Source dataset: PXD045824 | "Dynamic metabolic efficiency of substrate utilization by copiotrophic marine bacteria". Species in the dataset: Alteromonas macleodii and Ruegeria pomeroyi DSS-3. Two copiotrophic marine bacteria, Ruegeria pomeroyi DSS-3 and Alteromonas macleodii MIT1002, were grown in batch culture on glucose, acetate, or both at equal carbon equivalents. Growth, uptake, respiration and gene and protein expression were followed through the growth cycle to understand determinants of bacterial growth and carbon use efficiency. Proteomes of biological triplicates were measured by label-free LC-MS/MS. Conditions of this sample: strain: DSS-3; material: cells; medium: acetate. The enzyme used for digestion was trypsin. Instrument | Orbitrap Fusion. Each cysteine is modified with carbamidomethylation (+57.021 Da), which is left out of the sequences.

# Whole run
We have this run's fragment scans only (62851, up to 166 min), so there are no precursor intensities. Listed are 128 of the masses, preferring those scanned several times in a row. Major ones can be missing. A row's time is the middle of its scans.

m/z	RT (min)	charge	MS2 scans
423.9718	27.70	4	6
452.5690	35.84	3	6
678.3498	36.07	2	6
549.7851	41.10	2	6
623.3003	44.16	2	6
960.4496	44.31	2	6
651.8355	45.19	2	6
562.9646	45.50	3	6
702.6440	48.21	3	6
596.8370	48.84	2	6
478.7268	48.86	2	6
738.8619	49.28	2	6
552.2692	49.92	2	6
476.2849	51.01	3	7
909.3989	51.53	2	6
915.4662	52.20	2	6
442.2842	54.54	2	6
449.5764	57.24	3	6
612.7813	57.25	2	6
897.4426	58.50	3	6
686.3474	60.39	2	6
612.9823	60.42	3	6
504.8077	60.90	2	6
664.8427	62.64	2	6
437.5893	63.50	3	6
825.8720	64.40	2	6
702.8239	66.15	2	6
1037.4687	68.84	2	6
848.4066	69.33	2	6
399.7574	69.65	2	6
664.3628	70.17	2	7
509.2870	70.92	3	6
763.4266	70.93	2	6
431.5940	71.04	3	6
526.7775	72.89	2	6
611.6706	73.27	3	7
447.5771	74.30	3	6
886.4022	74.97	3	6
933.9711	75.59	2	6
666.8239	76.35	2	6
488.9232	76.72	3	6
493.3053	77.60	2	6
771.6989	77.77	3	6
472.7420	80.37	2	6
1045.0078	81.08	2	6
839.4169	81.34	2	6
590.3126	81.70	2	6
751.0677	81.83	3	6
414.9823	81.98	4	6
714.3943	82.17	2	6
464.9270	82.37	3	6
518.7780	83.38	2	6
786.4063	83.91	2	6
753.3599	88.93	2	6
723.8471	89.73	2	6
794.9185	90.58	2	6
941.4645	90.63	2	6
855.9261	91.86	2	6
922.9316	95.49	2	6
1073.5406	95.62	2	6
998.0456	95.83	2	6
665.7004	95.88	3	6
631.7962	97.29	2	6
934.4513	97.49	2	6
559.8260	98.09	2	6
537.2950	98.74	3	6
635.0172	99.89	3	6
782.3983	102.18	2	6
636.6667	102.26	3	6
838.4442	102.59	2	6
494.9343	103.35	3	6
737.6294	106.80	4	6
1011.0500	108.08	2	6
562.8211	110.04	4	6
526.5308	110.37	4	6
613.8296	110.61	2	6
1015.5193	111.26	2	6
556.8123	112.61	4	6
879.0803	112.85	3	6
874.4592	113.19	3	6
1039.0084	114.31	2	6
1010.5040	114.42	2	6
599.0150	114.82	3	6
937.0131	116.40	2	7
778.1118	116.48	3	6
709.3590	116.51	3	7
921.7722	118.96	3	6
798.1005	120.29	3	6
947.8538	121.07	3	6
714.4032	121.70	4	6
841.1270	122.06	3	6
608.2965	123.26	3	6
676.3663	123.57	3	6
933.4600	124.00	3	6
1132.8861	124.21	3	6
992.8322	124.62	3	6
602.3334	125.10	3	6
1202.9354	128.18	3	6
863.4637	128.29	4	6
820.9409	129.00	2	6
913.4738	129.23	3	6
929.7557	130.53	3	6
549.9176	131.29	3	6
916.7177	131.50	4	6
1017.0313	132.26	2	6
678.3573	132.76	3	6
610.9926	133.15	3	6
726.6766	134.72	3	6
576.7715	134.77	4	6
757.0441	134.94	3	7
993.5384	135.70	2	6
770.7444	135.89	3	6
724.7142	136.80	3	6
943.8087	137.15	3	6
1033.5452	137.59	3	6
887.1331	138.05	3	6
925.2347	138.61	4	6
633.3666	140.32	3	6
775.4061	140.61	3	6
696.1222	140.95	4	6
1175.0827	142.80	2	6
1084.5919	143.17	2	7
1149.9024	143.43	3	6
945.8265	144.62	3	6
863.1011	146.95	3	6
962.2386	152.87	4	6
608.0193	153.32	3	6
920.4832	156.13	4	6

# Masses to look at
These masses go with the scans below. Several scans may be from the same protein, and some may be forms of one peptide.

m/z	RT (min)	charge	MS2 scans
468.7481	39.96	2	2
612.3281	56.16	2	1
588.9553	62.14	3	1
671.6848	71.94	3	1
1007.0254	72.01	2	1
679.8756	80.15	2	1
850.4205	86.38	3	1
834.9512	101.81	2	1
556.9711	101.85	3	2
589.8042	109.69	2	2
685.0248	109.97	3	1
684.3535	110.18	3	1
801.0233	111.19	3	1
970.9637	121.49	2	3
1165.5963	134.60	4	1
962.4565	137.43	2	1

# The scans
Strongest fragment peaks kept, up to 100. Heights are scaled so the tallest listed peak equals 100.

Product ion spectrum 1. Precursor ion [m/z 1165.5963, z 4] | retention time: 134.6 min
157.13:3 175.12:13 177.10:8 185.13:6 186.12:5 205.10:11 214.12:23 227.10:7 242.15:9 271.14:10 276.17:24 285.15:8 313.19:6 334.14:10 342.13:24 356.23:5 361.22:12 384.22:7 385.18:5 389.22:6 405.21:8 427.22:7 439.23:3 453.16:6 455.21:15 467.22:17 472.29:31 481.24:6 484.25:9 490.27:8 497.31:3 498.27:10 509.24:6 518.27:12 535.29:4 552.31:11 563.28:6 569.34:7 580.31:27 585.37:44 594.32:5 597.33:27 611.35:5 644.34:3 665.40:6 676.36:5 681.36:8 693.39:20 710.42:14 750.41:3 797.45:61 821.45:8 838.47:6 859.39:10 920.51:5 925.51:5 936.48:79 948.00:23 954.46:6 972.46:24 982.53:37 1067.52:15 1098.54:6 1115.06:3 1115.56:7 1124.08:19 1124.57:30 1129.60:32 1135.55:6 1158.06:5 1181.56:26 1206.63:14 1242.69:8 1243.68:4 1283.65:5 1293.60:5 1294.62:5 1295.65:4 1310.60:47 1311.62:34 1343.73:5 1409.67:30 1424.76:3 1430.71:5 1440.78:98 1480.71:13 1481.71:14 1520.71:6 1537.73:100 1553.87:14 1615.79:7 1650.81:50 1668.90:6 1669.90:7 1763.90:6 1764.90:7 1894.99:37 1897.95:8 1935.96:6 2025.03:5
Identified fragments: nothing assigned
Peptide call: unassigned

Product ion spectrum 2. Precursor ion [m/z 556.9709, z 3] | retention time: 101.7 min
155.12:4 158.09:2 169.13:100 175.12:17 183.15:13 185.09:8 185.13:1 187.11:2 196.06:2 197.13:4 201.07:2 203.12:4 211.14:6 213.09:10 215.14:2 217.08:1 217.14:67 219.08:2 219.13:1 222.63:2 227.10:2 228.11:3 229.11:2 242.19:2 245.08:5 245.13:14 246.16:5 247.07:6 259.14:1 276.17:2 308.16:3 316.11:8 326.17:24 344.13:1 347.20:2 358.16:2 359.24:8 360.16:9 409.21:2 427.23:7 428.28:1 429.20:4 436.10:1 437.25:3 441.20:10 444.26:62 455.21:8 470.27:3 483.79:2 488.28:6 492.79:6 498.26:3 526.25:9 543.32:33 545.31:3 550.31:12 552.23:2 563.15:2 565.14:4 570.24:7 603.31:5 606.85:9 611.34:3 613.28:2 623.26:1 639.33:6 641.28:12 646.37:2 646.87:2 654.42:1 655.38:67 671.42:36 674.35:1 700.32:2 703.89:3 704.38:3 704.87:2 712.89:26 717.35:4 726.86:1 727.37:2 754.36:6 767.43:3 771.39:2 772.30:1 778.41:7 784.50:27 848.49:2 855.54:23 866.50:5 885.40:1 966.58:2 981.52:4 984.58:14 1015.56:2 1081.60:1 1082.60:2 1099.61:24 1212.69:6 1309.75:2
Identified fragments: 175.12 y1 +R, 276.17 y2 +T, 347.20 y3 +A, 444.26 y4 +P, 222.63 y4^2, 543.32 y5 +V, 671.42 y6 +K, 784.50 y7 +L, 855.54 y8 +A, 984.58 y9 +E, 492.79 y9^2, 1099.61 y10 +D, 550.31 y10^2, 1212.69 y11 +L, 606.85 y11^2, 1309.75 y12 +P, 655.38 y12^2, 437.25 y12^3, 712.89 y13^2 +D, 778.41 y14^2 +M, 245.13 b2 +LM, 360.16 b3 +D, 885.40 b8, 158.09 y1-NH3, 259.14 y2-NH3, 427.23 y4-NH3, 966.58 y9-H2O, 483.79 y9-H2O^2, 1081.60 y10-H2O, 646.37 y12-H2O^2, 646.87 y12-NH3^2, 703.89 y13-H2O^2, 704.38 y13-NH3^2, 217.14 a2, 169.13 int(VP-CO), 183.15 int(PL-CO), 185.09 int(DP-CO), 185.13 int(AL), 197.13 int(VP), 211.14 int(PL), 213.09 int(DP), 217.08 int(DE-CO), 219.08 int(MD-CO), 242.19 int(LK), 245.08 int(DE), 247.07 int(MD), 316.11 int(DEA), 326.17 int(DPL), 344.13 int(MDP), 358.16 int(LDE), 429.20 int(LDEA), 441.20 int(DPLD), 455.21 int(PLDE), 526.25 int(PLDEA), 639.33 int(PLDEAL), 1082.60 y10-H2O M+1
Peptide call: LMDPLDEALKVPATR - 99%
From: Fe-S metabolism associated family protein (SPO2165, Q5LRG3)

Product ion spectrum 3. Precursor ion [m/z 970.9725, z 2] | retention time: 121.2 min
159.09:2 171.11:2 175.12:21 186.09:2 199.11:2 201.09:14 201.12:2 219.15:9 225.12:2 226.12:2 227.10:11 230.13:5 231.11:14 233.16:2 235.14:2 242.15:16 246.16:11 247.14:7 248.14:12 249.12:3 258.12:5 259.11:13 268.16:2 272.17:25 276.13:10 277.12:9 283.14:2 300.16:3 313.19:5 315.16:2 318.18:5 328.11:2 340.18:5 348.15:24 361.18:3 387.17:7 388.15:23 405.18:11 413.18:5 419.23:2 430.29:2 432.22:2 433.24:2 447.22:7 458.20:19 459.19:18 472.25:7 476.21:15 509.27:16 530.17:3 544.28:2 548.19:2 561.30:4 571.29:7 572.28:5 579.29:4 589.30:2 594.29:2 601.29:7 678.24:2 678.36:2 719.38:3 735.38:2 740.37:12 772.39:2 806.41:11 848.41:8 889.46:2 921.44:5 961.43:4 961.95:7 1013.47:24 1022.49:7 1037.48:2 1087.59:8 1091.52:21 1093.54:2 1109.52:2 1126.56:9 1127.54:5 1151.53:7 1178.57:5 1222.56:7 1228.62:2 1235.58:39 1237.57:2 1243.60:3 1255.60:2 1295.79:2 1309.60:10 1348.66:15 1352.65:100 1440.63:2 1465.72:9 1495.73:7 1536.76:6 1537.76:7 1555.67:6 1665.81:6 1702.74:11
Identified fragments: 175.12 y1 +R, 272.17 y2 +P, 472.25 y4 +AE, 601.29 y5 +E, 1013.47 y8 +PWE, 1126.56 y9 +L, 1255.60 y10 +E, 1352.65 y11 +P, 1465.72 y12 +L, 1536.76 y13 +A, 1665.81 y14 +E, 276.13 b2 +QF, 405.18 b3 +E, 476.21 b4 +A, 589.30 b5 +L, 1109.52 y9-NH3, 258.12 b2-H2O, 259.11 b2-NH3, 387.17 b3-H2O, 388.15 b3-NH3, 458.20 b4-H2O, 459.19 b4-NH3, 571.29 b5-H2O, 248.14 a2, 561.30 a5, 199.11 int(PE-CO), 201.09 int(EA), 227.10 int(PE), 249.12 int(FE-CO), 277.12 int(FE), 340.18 int(LPE), 348.15 int(FEA), 413.18 int(PWE), 159.09 Imm-W, 1537.76 y13 M+1
Peptide call: QFEALPELPWEEAEPR - 99%
From: Glycosyl transferase family 2 (SPO1016, Q5LUN7)

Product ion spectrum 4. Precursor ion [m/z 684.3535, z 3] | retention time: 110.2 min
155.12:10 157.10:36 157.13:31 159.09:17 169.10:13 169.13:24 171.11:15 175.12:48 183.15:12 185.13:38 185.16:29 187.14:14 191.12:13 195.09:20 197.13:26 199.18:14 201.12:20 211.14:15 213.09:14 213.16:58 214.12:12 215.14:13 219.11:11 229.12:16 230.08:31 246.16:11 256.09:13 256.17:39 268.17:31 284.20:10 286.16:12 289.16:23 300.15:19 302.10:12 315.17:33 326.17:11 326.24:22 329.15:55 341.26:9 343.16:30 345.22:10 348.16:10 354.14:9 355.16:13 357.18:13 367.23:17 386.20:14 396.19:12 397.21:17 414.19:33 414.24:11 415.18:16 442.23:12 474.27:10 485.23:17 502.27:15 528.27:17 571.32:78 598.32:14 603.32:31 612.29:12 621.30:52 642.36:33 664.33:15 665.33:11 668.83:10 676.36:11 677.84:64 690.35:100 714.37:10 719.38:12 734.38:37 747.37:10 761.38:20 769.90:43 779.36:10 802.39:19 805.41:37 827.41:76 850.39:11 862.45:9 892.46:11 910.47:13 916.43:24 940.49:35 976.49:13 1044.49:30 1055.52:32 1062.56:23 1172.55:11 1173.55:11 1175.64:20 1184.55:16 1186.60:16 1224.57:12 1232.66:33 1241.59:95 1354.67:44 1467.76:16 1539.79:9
Identified fragments: 175.12 y1 +R, 289.16 y2 +N, 502.27 y4 +NV, 603.32 y5 +T, 690.35 y6 +S, 827.41 y7 +H, 940.49 y8 +L, 1055.52 y9 +D, 528.27 y9^2, 1184.55 y10 +E, 1241.59 y11 +G, 621.30 y11^2, 1354.67 y12 +L, 677.84 y12^2, 1467.76 y13 +L, 734.38 y13^2, 769.90 y14^2 +A, 805.41 y15^2 +A, 976.49 y19^2, 157.10 b2 +VG, 214.12 b3 +G, 329.15 b4 +D, 442.23 b5 +L, 1224.57 y11-NH3, 612.29 y11-H2O^2, 668.83 y12-H2O^2, 761.38 y14-NH3^2, 910.47 y17-H2O^2, 157.13 int(LA-CO), 171.11 int(LG), 185.13 int(LA), 201.12 int(DL-CO), 229.12 int(DL), 230.08 int(GGD), 256.17 int(LAA), 284.20 int(LLG), 302.10 int(GED), 315.17 int(TNV), 343.16 int(GGDL), 357.18 int(GDLA), 415.18 int(LGED)
Peptide call: VGGDLAALLGEDLHSTNVNR - 99%
From: Ornithine cyclodeaminase/mu-crystallin family protein (SPO0977, Q5LUS6)

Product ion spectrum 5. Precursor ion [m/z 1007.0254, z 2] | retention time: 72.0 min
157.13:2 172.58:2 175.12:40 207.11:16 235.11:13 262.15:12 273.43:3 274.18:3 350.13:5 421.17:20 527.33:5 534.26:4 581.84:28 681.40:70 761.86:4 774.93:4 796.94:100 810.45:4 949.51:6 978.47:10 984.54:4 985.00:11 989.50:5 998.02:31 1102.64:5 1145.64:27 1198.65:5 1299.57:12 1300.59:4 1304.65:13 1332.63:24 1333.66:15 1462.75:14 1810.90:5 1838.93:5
Identified fragments: 175.12 y1 +R, 274.18 y2 +V, 527.33 y5 +PGV, 681.40 y7 +PG, 810.45 y8 +E, 581.84 y11^2 +PVR, 796.94 y15^2, 235.11 b2 +AY, 421.17 b4 +AD, 534.26 b5 +I, 1332.63 b12, 1838.93 b18, 1145.64 y11-NH3, 1462.75 y14-NH3, 207.11 a2, 1304.65 a12, 998.02 precursor-H2O^2, 350.13 int(YAD)
Peptide call: AYADISTEPVREPGPGVVR - 99%
From: Glycosyl transferase family 2 (SPO1016, Q5LUN7)

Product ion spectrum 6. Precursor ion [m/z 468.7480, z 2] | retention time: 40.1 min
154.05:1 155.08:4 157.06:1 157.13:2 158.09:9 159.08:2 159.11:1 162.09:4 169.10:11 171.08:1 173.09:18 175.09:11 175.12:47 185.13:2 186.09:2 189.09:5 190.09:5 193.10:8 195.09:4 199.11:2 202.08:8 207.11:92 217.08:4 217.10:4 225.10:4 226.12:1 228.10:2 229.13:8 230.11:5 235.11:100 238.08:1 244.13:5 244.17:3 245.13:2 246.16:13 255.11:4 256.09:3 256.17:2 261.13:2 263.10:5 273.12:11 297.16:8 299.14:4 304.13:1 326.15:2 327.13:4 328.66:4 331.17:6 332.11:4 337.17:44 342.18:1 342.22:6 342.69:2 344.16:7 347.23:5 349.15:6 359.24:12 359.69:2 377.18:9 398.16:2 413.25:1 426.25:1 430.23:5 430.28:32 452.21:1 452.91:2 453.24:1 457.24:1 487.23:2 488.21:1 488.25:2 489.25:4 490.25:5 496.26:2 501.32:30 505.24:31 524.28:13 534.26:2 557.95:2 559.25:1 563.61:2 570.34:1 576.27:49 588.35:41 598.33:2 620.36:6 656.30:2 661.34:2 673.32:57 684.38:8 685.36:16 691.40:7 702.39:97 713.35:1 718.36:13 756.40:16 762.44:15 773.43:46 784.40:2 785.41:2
Identified fragments: 175.12 y1 +R, 246.16 y2 +A, 359.24 y3 +L, 430.28 y4 +A, 501.32 y5 +A, 588.35 y6 +S, 702.39 y7 +N, 773.43 y8 +A, 235.11 b2 +YA, 349.15 b3 +N, 158.09 y1-NH3, 229.13 y2-NH3, 342.22 y3-NH3, 413.25 y4-NH3, 684.38 y7-H2O, 685.36 y7-NH3, 342.69 y7-H2O^2, 756.40 y8-NH3, 217.10 b2-H2O, 673.32 b7-H2O, 207.11 a2, 157.13 int(AL-CO), 159.08 int(SA), 185.13 int(AL), 186.09 int(AN), 202.08 int(NS), 230.11 int(SAA), 255.11 int(ANS-H2O), 256.17 int(AAL), 273.12 int(ANS), 344.16 int(ANSA)
Peptide call: YANSAALAR - 99%
From: Glycosyl transferase family 2 (SPO1016, Q5LUN7)

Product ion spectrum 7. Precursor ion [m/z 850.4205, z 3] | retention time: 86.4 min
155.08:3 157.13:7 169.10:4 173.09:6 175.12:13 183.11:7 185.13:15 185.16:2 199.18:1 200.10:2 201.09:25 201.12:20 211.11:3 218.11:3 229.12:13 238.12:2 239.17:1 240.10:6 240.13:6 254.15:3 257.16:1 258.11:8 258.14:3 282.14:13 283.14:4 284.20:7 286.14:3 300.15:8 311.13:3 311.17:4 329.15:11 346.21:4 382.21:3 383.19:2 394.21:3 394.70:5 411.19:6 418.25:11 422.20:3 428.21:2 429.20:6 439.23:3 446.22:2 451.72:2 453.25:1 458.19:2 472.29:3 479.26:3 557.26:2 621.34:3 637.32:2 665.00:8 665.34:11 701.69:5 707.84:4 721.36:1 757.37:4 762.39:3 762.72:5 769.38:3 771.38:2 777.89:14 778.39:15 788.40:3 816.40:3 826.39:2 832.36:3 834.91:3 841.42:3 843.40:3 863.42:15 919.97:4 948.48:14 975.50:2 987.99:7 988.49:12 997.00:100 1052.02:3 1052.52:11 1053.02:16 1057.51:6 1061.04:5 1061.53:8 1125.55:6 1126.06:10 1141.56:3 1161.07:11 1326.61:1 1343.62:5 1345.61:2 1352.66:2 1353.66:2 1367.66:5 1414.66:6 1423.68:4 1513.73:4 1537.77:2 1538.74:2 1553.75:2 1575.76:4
Identified fragments: 175.12 y1 +R, 418.25 y3 +SR, 788.40 y7, 394.70 y7^2, 451.72 y8^2 +N, 777.89 y14^2, 834.91 y15^2 +N, 863.42 y16^2 +G, 919.97 y17^2 +L, 948.48 y18^2 +G, 997.00 y19^2 +P, 1061.04 y20^2 +Q, 1125.55 y21^2 +E, 1161.07 y22^2 +A, 229.12 b2 +EV, 300.15 b3 +A, 429.20 b4 +E, 557.26 b5 +Q, 771.38 y7-NH3, 769.38 y14-NH3^2, 987.99 y19-H2O^2, 988.49 y19-NH3^2, 1052.02 y20-H2O^2, 1052.52 y20-NH3^2, 211.11 b2-H2O, 282.14 b3-H2O, 411.19 b4-H2O, 201.12 a2, 155.08 int(PG), 173.09 int(AE-CO), 200.10 int(QA), 201.09 int(AE), 240.10 int(EQ-H2O), 258.11 int(EQ), 283.14 int(QPG), 311.13 int(AEQ-H2O), 329.15 int(AEQ), 382.21 int(LGNP), 428.21 int(VAEQ), 439.23 int(PGLGN), 458.19 int(PGTDS), 778.39 y14^2 M+1, 1053.02 y20-NH3^2 M+1, 1061.53 y20^2 M+1, 1126.06 y21^2 M+1
Peptide call: EVAEQPGLGNPGQAWLNPGTDSRR - 99%
From: Glycosyl transferase family 2 (SPO1016, Q5LUN7)
Probably co-isolated: ADVIGATAPAAAPASAAPAPAAAAAPAAAPSGPGADMVAR [z=4] - 286.14 b3, 816.40 y8, 1057.51 y11, 1367.66 y15

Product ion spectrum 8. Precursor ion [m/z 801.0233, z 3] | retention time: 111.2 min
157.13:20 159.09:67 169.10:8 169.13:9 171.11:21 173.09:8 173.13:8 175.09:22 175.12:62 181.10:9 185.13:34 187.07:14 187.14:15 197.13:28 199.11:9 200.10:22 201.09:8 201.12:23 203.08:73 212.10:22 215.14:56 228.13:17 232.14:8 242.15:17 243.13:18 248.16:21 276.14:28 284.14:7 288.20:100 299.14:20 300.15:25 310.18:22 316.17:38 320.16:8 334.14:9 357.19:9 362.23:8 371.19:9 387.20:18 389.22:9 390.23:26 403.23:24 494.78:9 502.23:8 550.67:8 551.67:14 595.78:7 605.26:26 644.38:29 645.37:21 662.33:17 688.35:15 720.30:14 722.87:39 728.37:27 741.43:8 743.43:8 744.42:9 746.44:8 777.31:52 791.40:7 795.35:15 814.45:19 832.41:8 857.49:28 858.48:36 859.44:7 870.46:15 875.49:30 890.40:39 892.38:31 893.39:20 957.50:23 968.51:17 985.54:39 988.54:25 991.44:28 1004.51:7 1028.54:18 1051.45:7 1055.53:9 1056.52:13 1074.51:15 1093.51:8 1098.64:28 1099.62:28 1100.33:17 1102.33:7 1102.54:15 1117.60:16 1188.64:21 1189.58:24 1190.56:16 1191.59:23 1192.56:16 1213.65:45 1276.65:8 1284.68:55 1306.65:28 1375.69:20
Identified fragments: nothing assigned
Peptide call: no confident match
Several fragments fit a peptide of similar m/z: MAIADLQNVQIDLR [z=2] - 175.12 y1, 203.08 b2, 288.20 y2, 316.17 b3, 403.23 y3, 502.23 b5, 985.54 y8, 1213.65 y10, 1284.68 y11

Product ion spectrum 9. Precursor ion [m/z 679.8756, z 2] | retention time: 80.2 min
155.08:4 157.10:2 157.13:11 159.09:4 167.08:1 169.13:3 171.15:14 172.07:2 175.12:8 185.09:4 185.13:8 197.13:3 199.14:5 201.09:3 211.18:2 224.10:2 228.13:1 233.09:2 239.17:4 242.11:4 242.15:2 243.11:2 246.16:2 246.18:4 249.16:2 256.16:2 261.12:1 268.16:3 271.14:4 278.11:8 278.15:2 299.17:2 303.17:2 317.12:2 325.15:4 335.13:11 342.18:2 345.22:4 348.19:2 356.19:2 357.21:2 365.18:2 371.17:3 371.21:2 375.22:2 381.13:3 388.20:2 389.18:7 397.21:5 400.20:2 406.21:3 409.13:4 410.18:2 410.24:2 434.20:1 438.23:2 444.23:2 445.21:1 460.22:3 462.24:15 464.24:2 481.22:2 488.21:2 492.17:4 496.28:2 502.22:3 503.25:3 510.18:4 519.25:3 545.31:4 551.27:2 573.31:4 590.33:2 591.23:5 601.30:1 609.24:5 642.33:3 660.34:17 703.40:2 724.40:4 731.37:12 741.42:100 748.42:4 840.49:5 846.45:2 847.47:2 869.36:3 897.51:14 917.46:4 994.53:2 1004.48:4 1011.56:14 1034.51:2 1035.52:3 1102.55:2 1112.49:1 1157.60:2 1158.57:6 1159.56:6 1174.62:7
Identified fragments: 175.12 y1 +R, 246.16 y2 +A, 345.22 y3 +V, 545.31 y5 +AE, 741.42 y7 +PV, 371.21 y7^2, 840.49 y8 +V, 897.51 y9 +G, 1011.56 y10 +N, 1174.62 y11 +Y, 185.13 b2 +AL, 348.19 b3 +Y, 462.24 b4 +N, 519.25 b5 +G, 724.40 y7-NH3, 994.53 y10-NH3, 444.23 b4-H2O, 445.21 b4-NH3, 601.30 b6-NH3, 157.13 a2, 157.10 int(GV), 169.13 int(VP-CO), 172.07 int(NG), 197.13 int(VP), 201.09 int(AE), 268.16 int(PVA), 271.14 int(NGV), 278.11 int(YN), 335.13 int(YNG), 397.21 int(PVAE), 434.20 int(YNGV), 496.28 int(PVAEV)
Peptide call: ALYNGVPVAEVAR - 99%
From: Fe-S metabolism associated family protein (SPO2165, Q5LRG3)
Probably co-isolated: VVGPSWAPTPSMK [z=2] - 199.14 b2, 256.16 b3, 278.15 y2, 365.18 y3, 660.34 y6, 731.37 y7, 917.46 y8, 1004.48 y9, 1158.57 y11

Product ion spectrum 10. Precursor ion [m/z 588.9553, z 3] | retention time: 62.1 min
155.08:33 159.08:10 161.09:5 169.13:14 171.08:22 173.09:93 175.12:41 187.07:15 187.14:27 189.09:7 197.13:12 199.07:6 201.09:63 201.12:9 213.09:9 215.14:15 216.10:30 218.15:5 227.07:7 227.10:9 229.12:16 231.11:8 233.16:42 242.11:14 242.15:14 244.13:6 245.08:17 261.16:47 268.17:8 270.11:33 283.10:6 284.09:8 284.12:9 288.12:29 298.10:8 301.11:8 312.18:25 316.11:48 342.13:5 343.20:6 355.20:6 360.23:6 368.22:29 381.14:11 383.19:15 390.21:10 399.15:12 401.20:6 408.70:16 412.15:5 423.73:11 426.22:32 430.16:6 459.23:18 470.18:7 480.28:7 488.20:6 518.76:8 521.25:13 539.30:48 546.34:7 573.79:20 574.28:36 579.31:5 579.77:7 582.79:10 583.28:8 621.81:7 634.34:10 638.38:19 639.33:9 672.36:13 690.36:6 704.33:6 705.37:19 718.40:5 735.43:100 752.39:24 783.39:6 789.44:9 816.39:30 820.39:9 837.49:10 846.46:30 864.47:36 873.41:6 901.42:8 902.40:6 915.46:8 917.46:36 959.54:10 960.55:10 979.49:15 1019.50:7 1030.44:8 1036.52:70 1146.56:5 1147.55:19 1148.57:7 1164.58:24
Identified fragments: 175.12 y1 +R, 312.18 y2 +H, 426.22 y3 +N, 539.30 y4 +L, 638.38 y5 +V, 735.43 y6 +P, 368.22 y6^2, 864.47 y7 +E, 979.49 y8 +D, 1036.52 y9 +G, 518.76 y9^2, 1164.58 y10 +Q, 582.79 y10^2, 201.09 b2 +AE, 316.11 b3 +D, 488.20 b5 +AT, 1030.44 b10, 718.40 y6-NH3, 846.46 y7-H2O, 423.73 y7-H2O^2, 1019.50 y9-NH3, 1146.56 y10-H2O, 1147.55 y10-NH3, 573.79 y10-H2O^2, 574.28 y10-NH3^2, 298.10 b3-H2O, 470.18 b5-H2O, 173.09 a2, 288.12 a3, 583.28 precursor-NH3^3, 159.08 int(DA-CO), 169.13 int(PV-CO), 187.07 int(DA), 187.14 int(TL-CO), 197.13 int(PV), 215.14 int(TL), 227.07 int(ED-H2O), 227.10 int(EP), 242.15 int(LQ), 245.08 int(ED), 301.11 int(QGD), 342.13 int(DEP), 399.15 int(GDEP), 401.20 int(DATL), 430.16 int(QGDE)
Peptide call: AEDATLQGDEPVLNHR - 99%
From: Glycosyl transferase family 2 (SPO1016, Q5LUN7)
Probably co-isolated: TSAPDALMSGAR [z=2] - 189.09 b2, 390.21 y4, 521.25 y5, 634.34 y6, 820.39 y8, 917.46 y9

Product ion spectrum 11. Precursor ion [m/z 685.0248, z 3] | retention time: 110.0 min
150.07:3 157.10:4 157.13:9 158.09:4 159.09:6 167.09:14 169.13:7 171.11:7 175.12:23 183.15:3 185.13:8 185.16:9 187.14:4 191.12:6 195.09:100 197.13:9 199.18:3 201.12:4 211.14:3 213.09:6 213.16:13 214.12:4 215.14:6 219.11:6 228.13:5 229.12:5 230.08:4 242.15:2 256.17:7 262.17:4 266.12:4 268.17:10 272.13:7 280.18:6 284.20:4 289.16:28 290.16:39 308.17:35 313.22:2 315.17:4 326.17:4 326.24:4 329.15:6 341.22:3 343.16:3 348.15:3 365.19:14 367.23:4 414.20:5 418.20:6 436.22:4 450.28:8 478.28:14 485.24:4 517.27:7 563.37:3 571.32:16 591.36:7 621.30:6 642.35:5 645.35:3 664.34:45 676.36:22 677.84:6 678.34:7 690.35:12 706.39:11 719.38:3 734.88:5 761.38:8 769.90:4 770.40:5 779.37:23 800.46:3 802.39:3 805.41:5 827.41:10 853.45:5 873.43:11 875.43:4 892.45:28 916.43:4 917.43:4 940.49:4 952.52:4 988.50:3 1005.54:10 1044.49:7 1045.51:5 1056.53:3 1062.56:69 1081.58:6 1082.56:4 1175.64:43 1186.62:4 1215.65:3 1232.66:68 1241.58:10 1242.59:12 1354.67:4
Identified fragments: 175.12 y1 +R, 289.16 y2 +N, 690.35 y6, 827.41 y7 +H, 940.49 y8 +L, 1241.58 y11 +GED, 621.30 y11^2, 1354.67 y12 +L, 677.84 y12^2, 769.90 y14^2 +AL, 805.41 y15^2 +A, 157.10 b2 +VG, 214.12 b3 +G, 329.15 b4 +D, 158.09 y1-NH3, 272.13 y2-NH3, 761.38 y14-NH3^2, 853.45 y16-NH3^2, 678.34 y12^2 M+1, 770.40 y14^2 M+1, 1242.59 y11 M+1
Peptide call: VGGDLAALLGEDLHSTNVNR via the M+2 peak - 99%
From: Ornithine cyclodeaminase/mu-crystallin family protein (SPO0977, Q5LUS6)

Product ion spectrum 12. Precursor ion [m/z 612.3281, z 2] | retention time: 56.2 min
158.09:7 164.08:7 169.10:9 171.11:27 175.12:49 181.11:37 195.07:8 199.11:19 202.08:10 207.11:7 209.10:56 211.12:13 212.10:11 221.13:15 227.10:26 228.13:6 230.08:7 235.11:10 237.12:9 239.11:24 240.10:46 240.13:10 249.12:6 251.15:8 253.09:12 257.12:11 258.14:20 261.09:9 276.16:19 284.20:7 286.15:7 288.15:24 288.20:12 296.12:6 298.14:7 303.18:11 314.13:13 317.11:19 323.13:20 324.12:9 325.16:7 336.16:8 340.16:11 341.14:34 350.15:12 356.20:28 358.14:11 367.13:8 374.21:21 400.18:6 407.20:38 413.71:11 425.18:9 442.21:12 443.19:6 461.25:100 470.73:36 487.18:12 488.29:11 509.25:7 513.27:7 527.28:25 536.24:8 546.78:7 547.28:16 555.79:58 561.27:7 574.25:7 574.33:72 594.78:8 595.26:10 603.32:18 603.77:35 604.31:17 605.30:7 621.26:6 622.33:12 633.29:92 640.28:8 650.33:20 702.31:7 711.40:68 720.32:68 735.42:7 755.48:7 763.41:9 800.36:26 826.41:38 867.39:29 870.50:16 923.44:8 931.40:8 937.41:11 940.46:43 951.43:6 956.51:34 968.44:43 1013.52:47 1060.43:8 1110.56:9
Identified fragments: 175.12 y1 +R, 303.18 y2 +Q, 374.21 y3 +A, 461.25 y4 +S, 574.33 y5 +L, 711.40 y6 +H, 356.20 y6^2, 826.41 y7 +D, 413.71 y7^2, 940.46 y8 +N, 470.73 y8^2, 527.28 y9^2 +L, 1110.56 y10 +G, 555.79 y10^2, 171.11 b2 +LG, 284.20 b3 +L, 513.27 b5 +ND, 650.33 b6 +H, 763.41 b7 +L, 158.09 y1-NH3, 286.15 y2-NH3, 923.44 y8-NH3, 546.78 y10-H2O^2, 547.28 y10-NH3^2, 622.33 a6, 735.42 a7, 603.32 precursor-H2O^2, 202.08 int(ND-CO), 228.13 int(LN), 230.08 int(ND), 251.15 int(HL), 253.09 int(DH), 367.13 int(NDH), 400.18 int(GLND)
Peptide call: LGLNDHLSAQR - 99%
From: Fe-S metabolism associated family protein (SPO2165, Q5LRG3)
Probably co-isolated: QQTFSPEMEK [z=2] - 257.12 b2, 276.16 y2, 407.20 y3, 536.24 y4, 633.29 y5, 720.32 y6, 867.39 y7, 968.44 y8

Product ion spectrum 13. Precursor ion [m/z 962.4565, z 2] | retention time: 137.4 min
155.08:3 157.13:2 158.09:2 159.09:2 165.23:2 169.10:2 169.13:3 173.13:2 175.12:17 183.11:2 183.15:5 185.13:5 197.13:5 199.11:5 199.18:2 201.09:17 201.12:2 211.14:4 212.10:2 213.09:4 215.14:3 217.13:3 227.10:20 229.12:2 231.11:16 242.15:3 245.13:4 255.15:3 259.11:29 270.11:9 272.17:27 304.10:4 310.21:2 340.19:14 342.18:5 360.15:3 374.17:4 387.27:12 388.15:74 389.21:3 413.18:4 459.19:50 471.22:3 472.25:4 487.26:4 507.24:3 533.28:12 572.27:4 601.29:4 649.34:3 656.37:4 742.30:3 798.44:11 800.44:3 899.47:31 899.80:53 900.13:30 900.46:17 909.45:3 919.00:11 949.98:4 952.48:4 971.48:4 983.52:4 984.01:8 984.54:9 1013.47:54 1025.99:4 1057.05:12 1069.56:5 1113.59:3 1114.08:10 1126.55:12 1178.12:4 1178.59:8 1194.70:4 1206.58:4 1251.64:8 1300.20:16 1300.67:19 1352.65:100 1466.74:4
Relative to scan 3, this peptide measures about 17.03 Da lighter. Shared peaks include that scan's y1, y2, y4, y5, y8, y9 and y11. Moved by the same mass: that scan's b2 to 259.11, b3 to 388.15, b4 to 459.19, b5 to 572.27.
Identified fragments: 175.12 y1 +R, 272.17 y2 +P, 472.25 y4 +AE, 601.29 y5 +E, 1013.47 y8 +PWE, 507.24 y8^2, 1126.55 y9 +L, 1352.65 y11 +PE, 259.11 b2 +[Gln->pyro-Glu]-QF, 388.15 b3 +E, 459.19 b4 +A, 572.27 b5 +L, 158.09 y1-NH3, 255.15 y2-NH3, 231.11 a2, 360.15 a3, 157.13 int(AL-CO), 183.15 int(LP-CO), 185.13 int(AL), 199.11 int(PE-CO), 201.09 int(EA), 211.14 int(LP), 227.10 int(PE), 340.19 int(LPE), 413.18 int(PWE), 159.09 Imm-W
Peptide call: [Gln->pyro-Glu]-QFEALPELPWEEAEPR - 99%
From: Glycosyl transferase family 2 (SPO1016, Q5LUN7)

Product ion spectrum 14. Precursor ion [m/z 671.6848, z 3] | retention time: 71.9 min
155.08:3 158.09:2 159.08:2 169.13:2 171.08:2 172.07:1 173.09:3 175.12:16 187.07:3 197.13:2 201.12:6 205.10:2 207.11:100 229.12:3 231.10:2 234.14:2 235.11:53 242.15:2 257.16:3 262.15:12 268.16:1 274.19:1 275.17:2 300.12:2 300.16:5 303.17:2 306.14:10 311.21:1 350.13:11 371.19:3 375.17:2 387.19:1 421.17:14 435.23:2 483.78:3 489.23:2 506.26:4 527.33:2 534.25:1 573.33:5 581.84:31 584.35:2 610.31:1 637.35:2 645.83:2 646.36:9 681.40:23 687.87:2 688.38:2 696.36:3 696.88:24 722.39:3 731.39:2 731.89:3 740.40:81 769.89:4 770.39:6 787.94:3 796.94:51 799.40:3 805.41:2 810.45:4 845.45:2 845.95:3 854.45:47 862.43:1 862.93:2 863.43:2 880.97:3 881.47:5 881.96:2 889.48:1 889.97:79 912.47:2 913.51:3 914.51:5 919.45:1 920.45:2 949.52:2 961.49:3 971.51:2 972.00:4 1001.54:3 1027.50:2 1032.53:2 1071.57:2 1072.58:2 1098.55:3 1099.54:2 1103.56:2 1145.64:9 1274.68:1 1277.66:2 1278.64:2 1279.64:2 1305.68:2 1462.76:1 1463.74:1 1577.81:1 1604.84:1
The same neutral mass as scan 5, in a different charge state and at about the same time. The peaks in common include scan 5's b5, y1, y2, y5, y7, y8, y11^2 and y15^2.
Identified fragments: 175.12 y1 +R, 274.19 y2 +V, 527.33 y5 +PGV, 584.35 y6 +G, 681.40 y7 +P, 810.45 y8 +E, 483.78 y9^2 +R, 581.84 y11^2 +PV, 646.36 y12^2 +E, 696.88 y13^2 +T, 740.40 y14^2 +S, 796.94 y15^2 +I, 854.45 y16^2 +D, 889.97 y17^2 +A, 971.51 y18^2 +Y, 235.11 b2 +AY, 306.14 b3 +A, 421.17 b4 +D, 534.25 b5 +I, 158.09 y1-NH3, 257.16 y2-NH3, 949.52 y9-NH3, 1145.64 y11-NH3, 573.33 y11-NH3^2, 1274.68 y12-NH3, 637.35 y12-H2O^2, 687.87 y13-H2O^2, 1462.76 y14-NH3, 731.39 y14-H2O^2, 787.94 y15-H2O^2, 845.45 y16-H2O^2, 880.97 y17-H2O^2, 207.11 a2, 506.26 a5, 155.08 int(PG), 159.08 int(AD-CO), 169.13 int(PV-CO), 187.07 int(AD), 197.13 int(PV), 201.12 int(IS), 229.12 int(DI), 231.10 int(TE), 300.16 int(ADI), 350.13 int(YAD), 387.19 int(ADIS), 731.89 y14-H2O^2 M+1, 845.95 y16-H2O^2 M+1, 881.47 y17-H2O^2 M+1, 972.00 y18^2 M+1
Peptide call: AYADISTEPVREPGPGVVR - 99%
From: Glycosyl transferase family 2 (SPO1016, Q5LUN7)

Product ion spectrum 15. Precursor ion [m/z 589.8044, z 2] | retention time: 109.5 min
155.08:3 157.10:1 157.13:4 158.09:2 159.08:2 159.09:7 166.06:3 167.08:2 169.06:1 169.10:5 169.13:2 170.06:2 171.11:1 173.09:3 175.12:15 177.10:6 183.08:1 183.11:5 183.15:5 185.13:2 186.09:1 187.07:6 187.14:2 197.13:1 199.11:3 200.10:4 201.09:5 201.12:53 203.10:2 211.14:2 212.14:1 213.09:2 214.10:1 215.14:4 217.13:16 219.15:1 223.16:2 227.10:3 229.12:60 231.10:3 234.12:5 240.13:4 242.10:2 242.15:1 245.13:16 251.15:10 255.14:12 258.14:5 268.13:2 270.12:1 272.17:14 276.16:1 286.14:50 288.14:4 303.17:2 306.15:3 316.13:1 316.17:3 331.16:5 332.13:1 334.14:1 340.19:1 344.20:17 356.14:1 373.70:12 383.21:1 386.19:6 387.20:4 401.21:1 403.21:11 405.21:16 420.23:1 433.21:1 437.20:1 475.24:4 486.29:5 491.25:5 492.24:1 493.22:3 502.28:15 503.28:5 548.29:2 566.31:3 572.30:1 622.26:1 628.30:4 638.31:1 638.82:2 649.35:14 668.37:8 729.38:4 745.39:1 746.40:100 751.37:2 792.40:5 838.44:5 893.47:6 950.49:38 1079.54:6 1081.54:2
Identified fragments: 175.12 y1 +R, 272.17 y2 +P, 403.21 y3 +M, 502.28 y4 +V, 649.35 y5 +F, 746.40 y6 +P, 373.70 y6^2, 893.47 y7 +F, 950.49 y8 +G, 1079.54 y9 +E, 229.12 b2 +VE, 286.14 b3 +G, 433.21 b4 +F, 158.09 y1-NH3, 255.14 y2-NH3, 386.19 y3-NH3, 729.38 y6-NH3, 268.13 b3-H2O, 201.12 a2, 258.14 a3, 405.21 a4, 159.08 int(EG-CO), 169.06 int(EG-H2O), 187.07 int(EG), 217.13 int(FP-CO), 245.13 int(FP), 316.13 int(EGF-H2O), 334.14 int(EGF), 344.20 int(PFV), 475.24 int(PFVM)
Peptide call: VEGFPFVMPR - 99%
From: Glycosyl transferase family 2 (SPO1016, Q5LUN7)

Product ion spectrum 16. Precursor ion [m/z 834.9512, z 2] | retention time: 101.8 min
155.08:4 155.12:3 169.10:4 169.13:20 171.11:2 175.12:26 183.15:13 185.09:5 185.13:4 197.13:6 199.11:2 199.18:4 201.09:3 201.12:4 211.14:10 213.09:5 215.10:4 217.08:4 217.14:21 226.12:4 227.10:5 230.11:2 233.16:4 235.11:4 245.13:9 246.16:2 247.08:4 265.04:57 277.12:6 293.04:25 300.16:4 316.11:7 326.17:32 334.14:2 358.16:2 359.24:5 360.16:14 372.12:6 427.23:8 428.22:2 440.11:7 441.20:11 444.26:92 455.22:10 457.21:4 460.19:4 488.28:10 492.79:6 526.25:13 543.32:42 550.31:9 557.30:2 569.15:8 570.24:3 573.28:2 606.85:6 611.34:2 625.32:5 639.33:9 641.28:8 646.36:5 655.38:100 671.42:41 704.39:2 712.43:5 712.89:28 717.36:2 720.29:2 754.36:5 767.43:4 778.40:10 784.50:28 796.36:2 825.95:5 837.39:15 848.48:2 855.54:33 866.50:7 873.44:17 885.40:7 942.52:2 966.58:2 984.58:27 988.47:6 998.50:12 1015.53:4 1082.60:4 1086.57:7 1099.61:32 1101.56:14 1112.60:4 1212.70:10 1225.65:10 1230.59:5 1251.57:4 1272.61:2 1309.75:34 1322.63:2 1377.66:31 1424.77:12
Same neutral mass as scan 2, in a different charge state and at about the same time. Shared peaks include scan 2's y10, y10^2, y11, y11^2, y12, y12^2, y13^2 and y14^2.
Identified fragments: 175.12 y1 +R, 444.26 y4 +PAT, 543.32 y5 +V, 671.42 y6 +K, 784.50 y7 +L, 855.54 y8 +A, 984.58 y9 +E, 492.79 y9^2, 1099.61 y10 +D, 550.31 y10^2, 1212.70 y11 +L, 606.85 y11^2, 1309.75 y12 +P, 655.38 y12^2, 1424.77 y13 +D, 712.89 y13^2, 778.40 y14^2 +M, 245.13 b2 +LM, 360.16 b3 +D, 457.21 b4 +P, 885.40 b8, 1225.65 b11 +LKV, 427.23 y4-NH3, 966.58 y9-H2O, 796.36 b7-H2O, 217.14 a2, 825.95 precursor-H2O^2, 169.10 int(PA), 169.13 int(VP-CO), 183.15 int(PL-CO), 185.09 int(DP-CO), 185.13 int(AL), 197.13 int(VP), 201.09 int(EA), 211.14 int(PL), 213.09 int(DP), 247.08 int(MD), 316.11 int(DEA), 326.17 int(DPL), 358.16 int(LDE), 441.20 int(DPLD), 455.22 int(PLDE), 526.25 int(PLDEA), 639.33 int(PLDEAL)
Peptide call: LMDPLDEALKVPATR - 99%
From: Fe-S metabolism associated family protein (SPO2165, Q5LRG3)

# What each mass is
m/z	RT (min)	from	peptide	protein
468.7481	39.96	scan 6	YANSAALAR	Glycosyl transferase family 2 (Q5LUN7)
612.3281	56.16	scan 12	LGLNDHLSAQR	Fe-S metabolism associated family protein (Q5LRG3)
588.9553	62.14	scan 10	AEDATLQGDEPVLNHR	Glycosyl transferase family 2 (Q5LUN7)
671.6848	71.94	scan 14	AYADISTEPVREPGPGVVR	Glycosyl transferase family 2 (Q5LUN7)
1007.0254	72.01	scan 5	AYADISTEPVREPGPGVVR	Glycosyl transferase family 2 (Q5LUN7)
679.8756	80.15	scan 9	ALYNGVPVAEVAR	Fe-S metabolism associated family protein (Q5LRG3)
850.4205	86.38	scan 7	EVAEQPGLGNPGQAWLNPGTDSRR	Glycosyl transferase family 2 (Q5LUN7)
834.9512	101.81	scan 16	LMDPLDEALKVPATR	Fe-S metabolism associated family protein (Q5LRG3)
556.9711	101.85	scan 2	LMDPLDEALKVPATR	Fe-S metabolism associated family protein (Q5LRG3)
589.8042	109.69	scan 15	VEGFPFVMPR	Glycosyl transferase family 2 (Q5LUN7)
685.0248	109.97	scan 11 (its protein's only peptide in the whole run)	VGGDLAALLGEDLHSTNVNR via the M+2 peak	Ornithine cyclodeaminase/mu-crystallin family protein (Q5LUS6) (rests on one peptide)
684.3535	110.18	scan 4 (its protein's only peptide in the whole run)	VGGDLAALLGEDLHSTNVNR	Ornithine cyclodeaminase/mu-crystallin family protein (Q5LUS6) (rests on one peptide)
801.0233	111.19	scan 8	not assigned	-
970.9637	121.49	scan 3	QFEALPELPWEEAEPR	Glycosyl transferase family 2 (Q5LUN7)
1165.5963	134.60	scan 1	not assigned	-
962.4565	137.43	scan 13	[Gln->pyro-Glu]-QFEALPELPWEEAEPR	Glycosyl transferase family 2 (Q5LUN7)

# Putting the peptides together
- Scans 2, 9, 12 and 16: 3 peptides of Fe-S metabolism associated family protein (SPO2165, Q5LRG3). These scans cover residues 32-46, 85-97 and 107-117 of its 136 residues.
- Scans 3, 5, 6, 7, 10, 13, 14 and 15: 6 peptides of Glycosyl transferase family 2 (SPO1016, Q5LUN7). These scans cover residues 165-180, 213-222, 231-239, 246-269 and 273-307 of its 326 residues.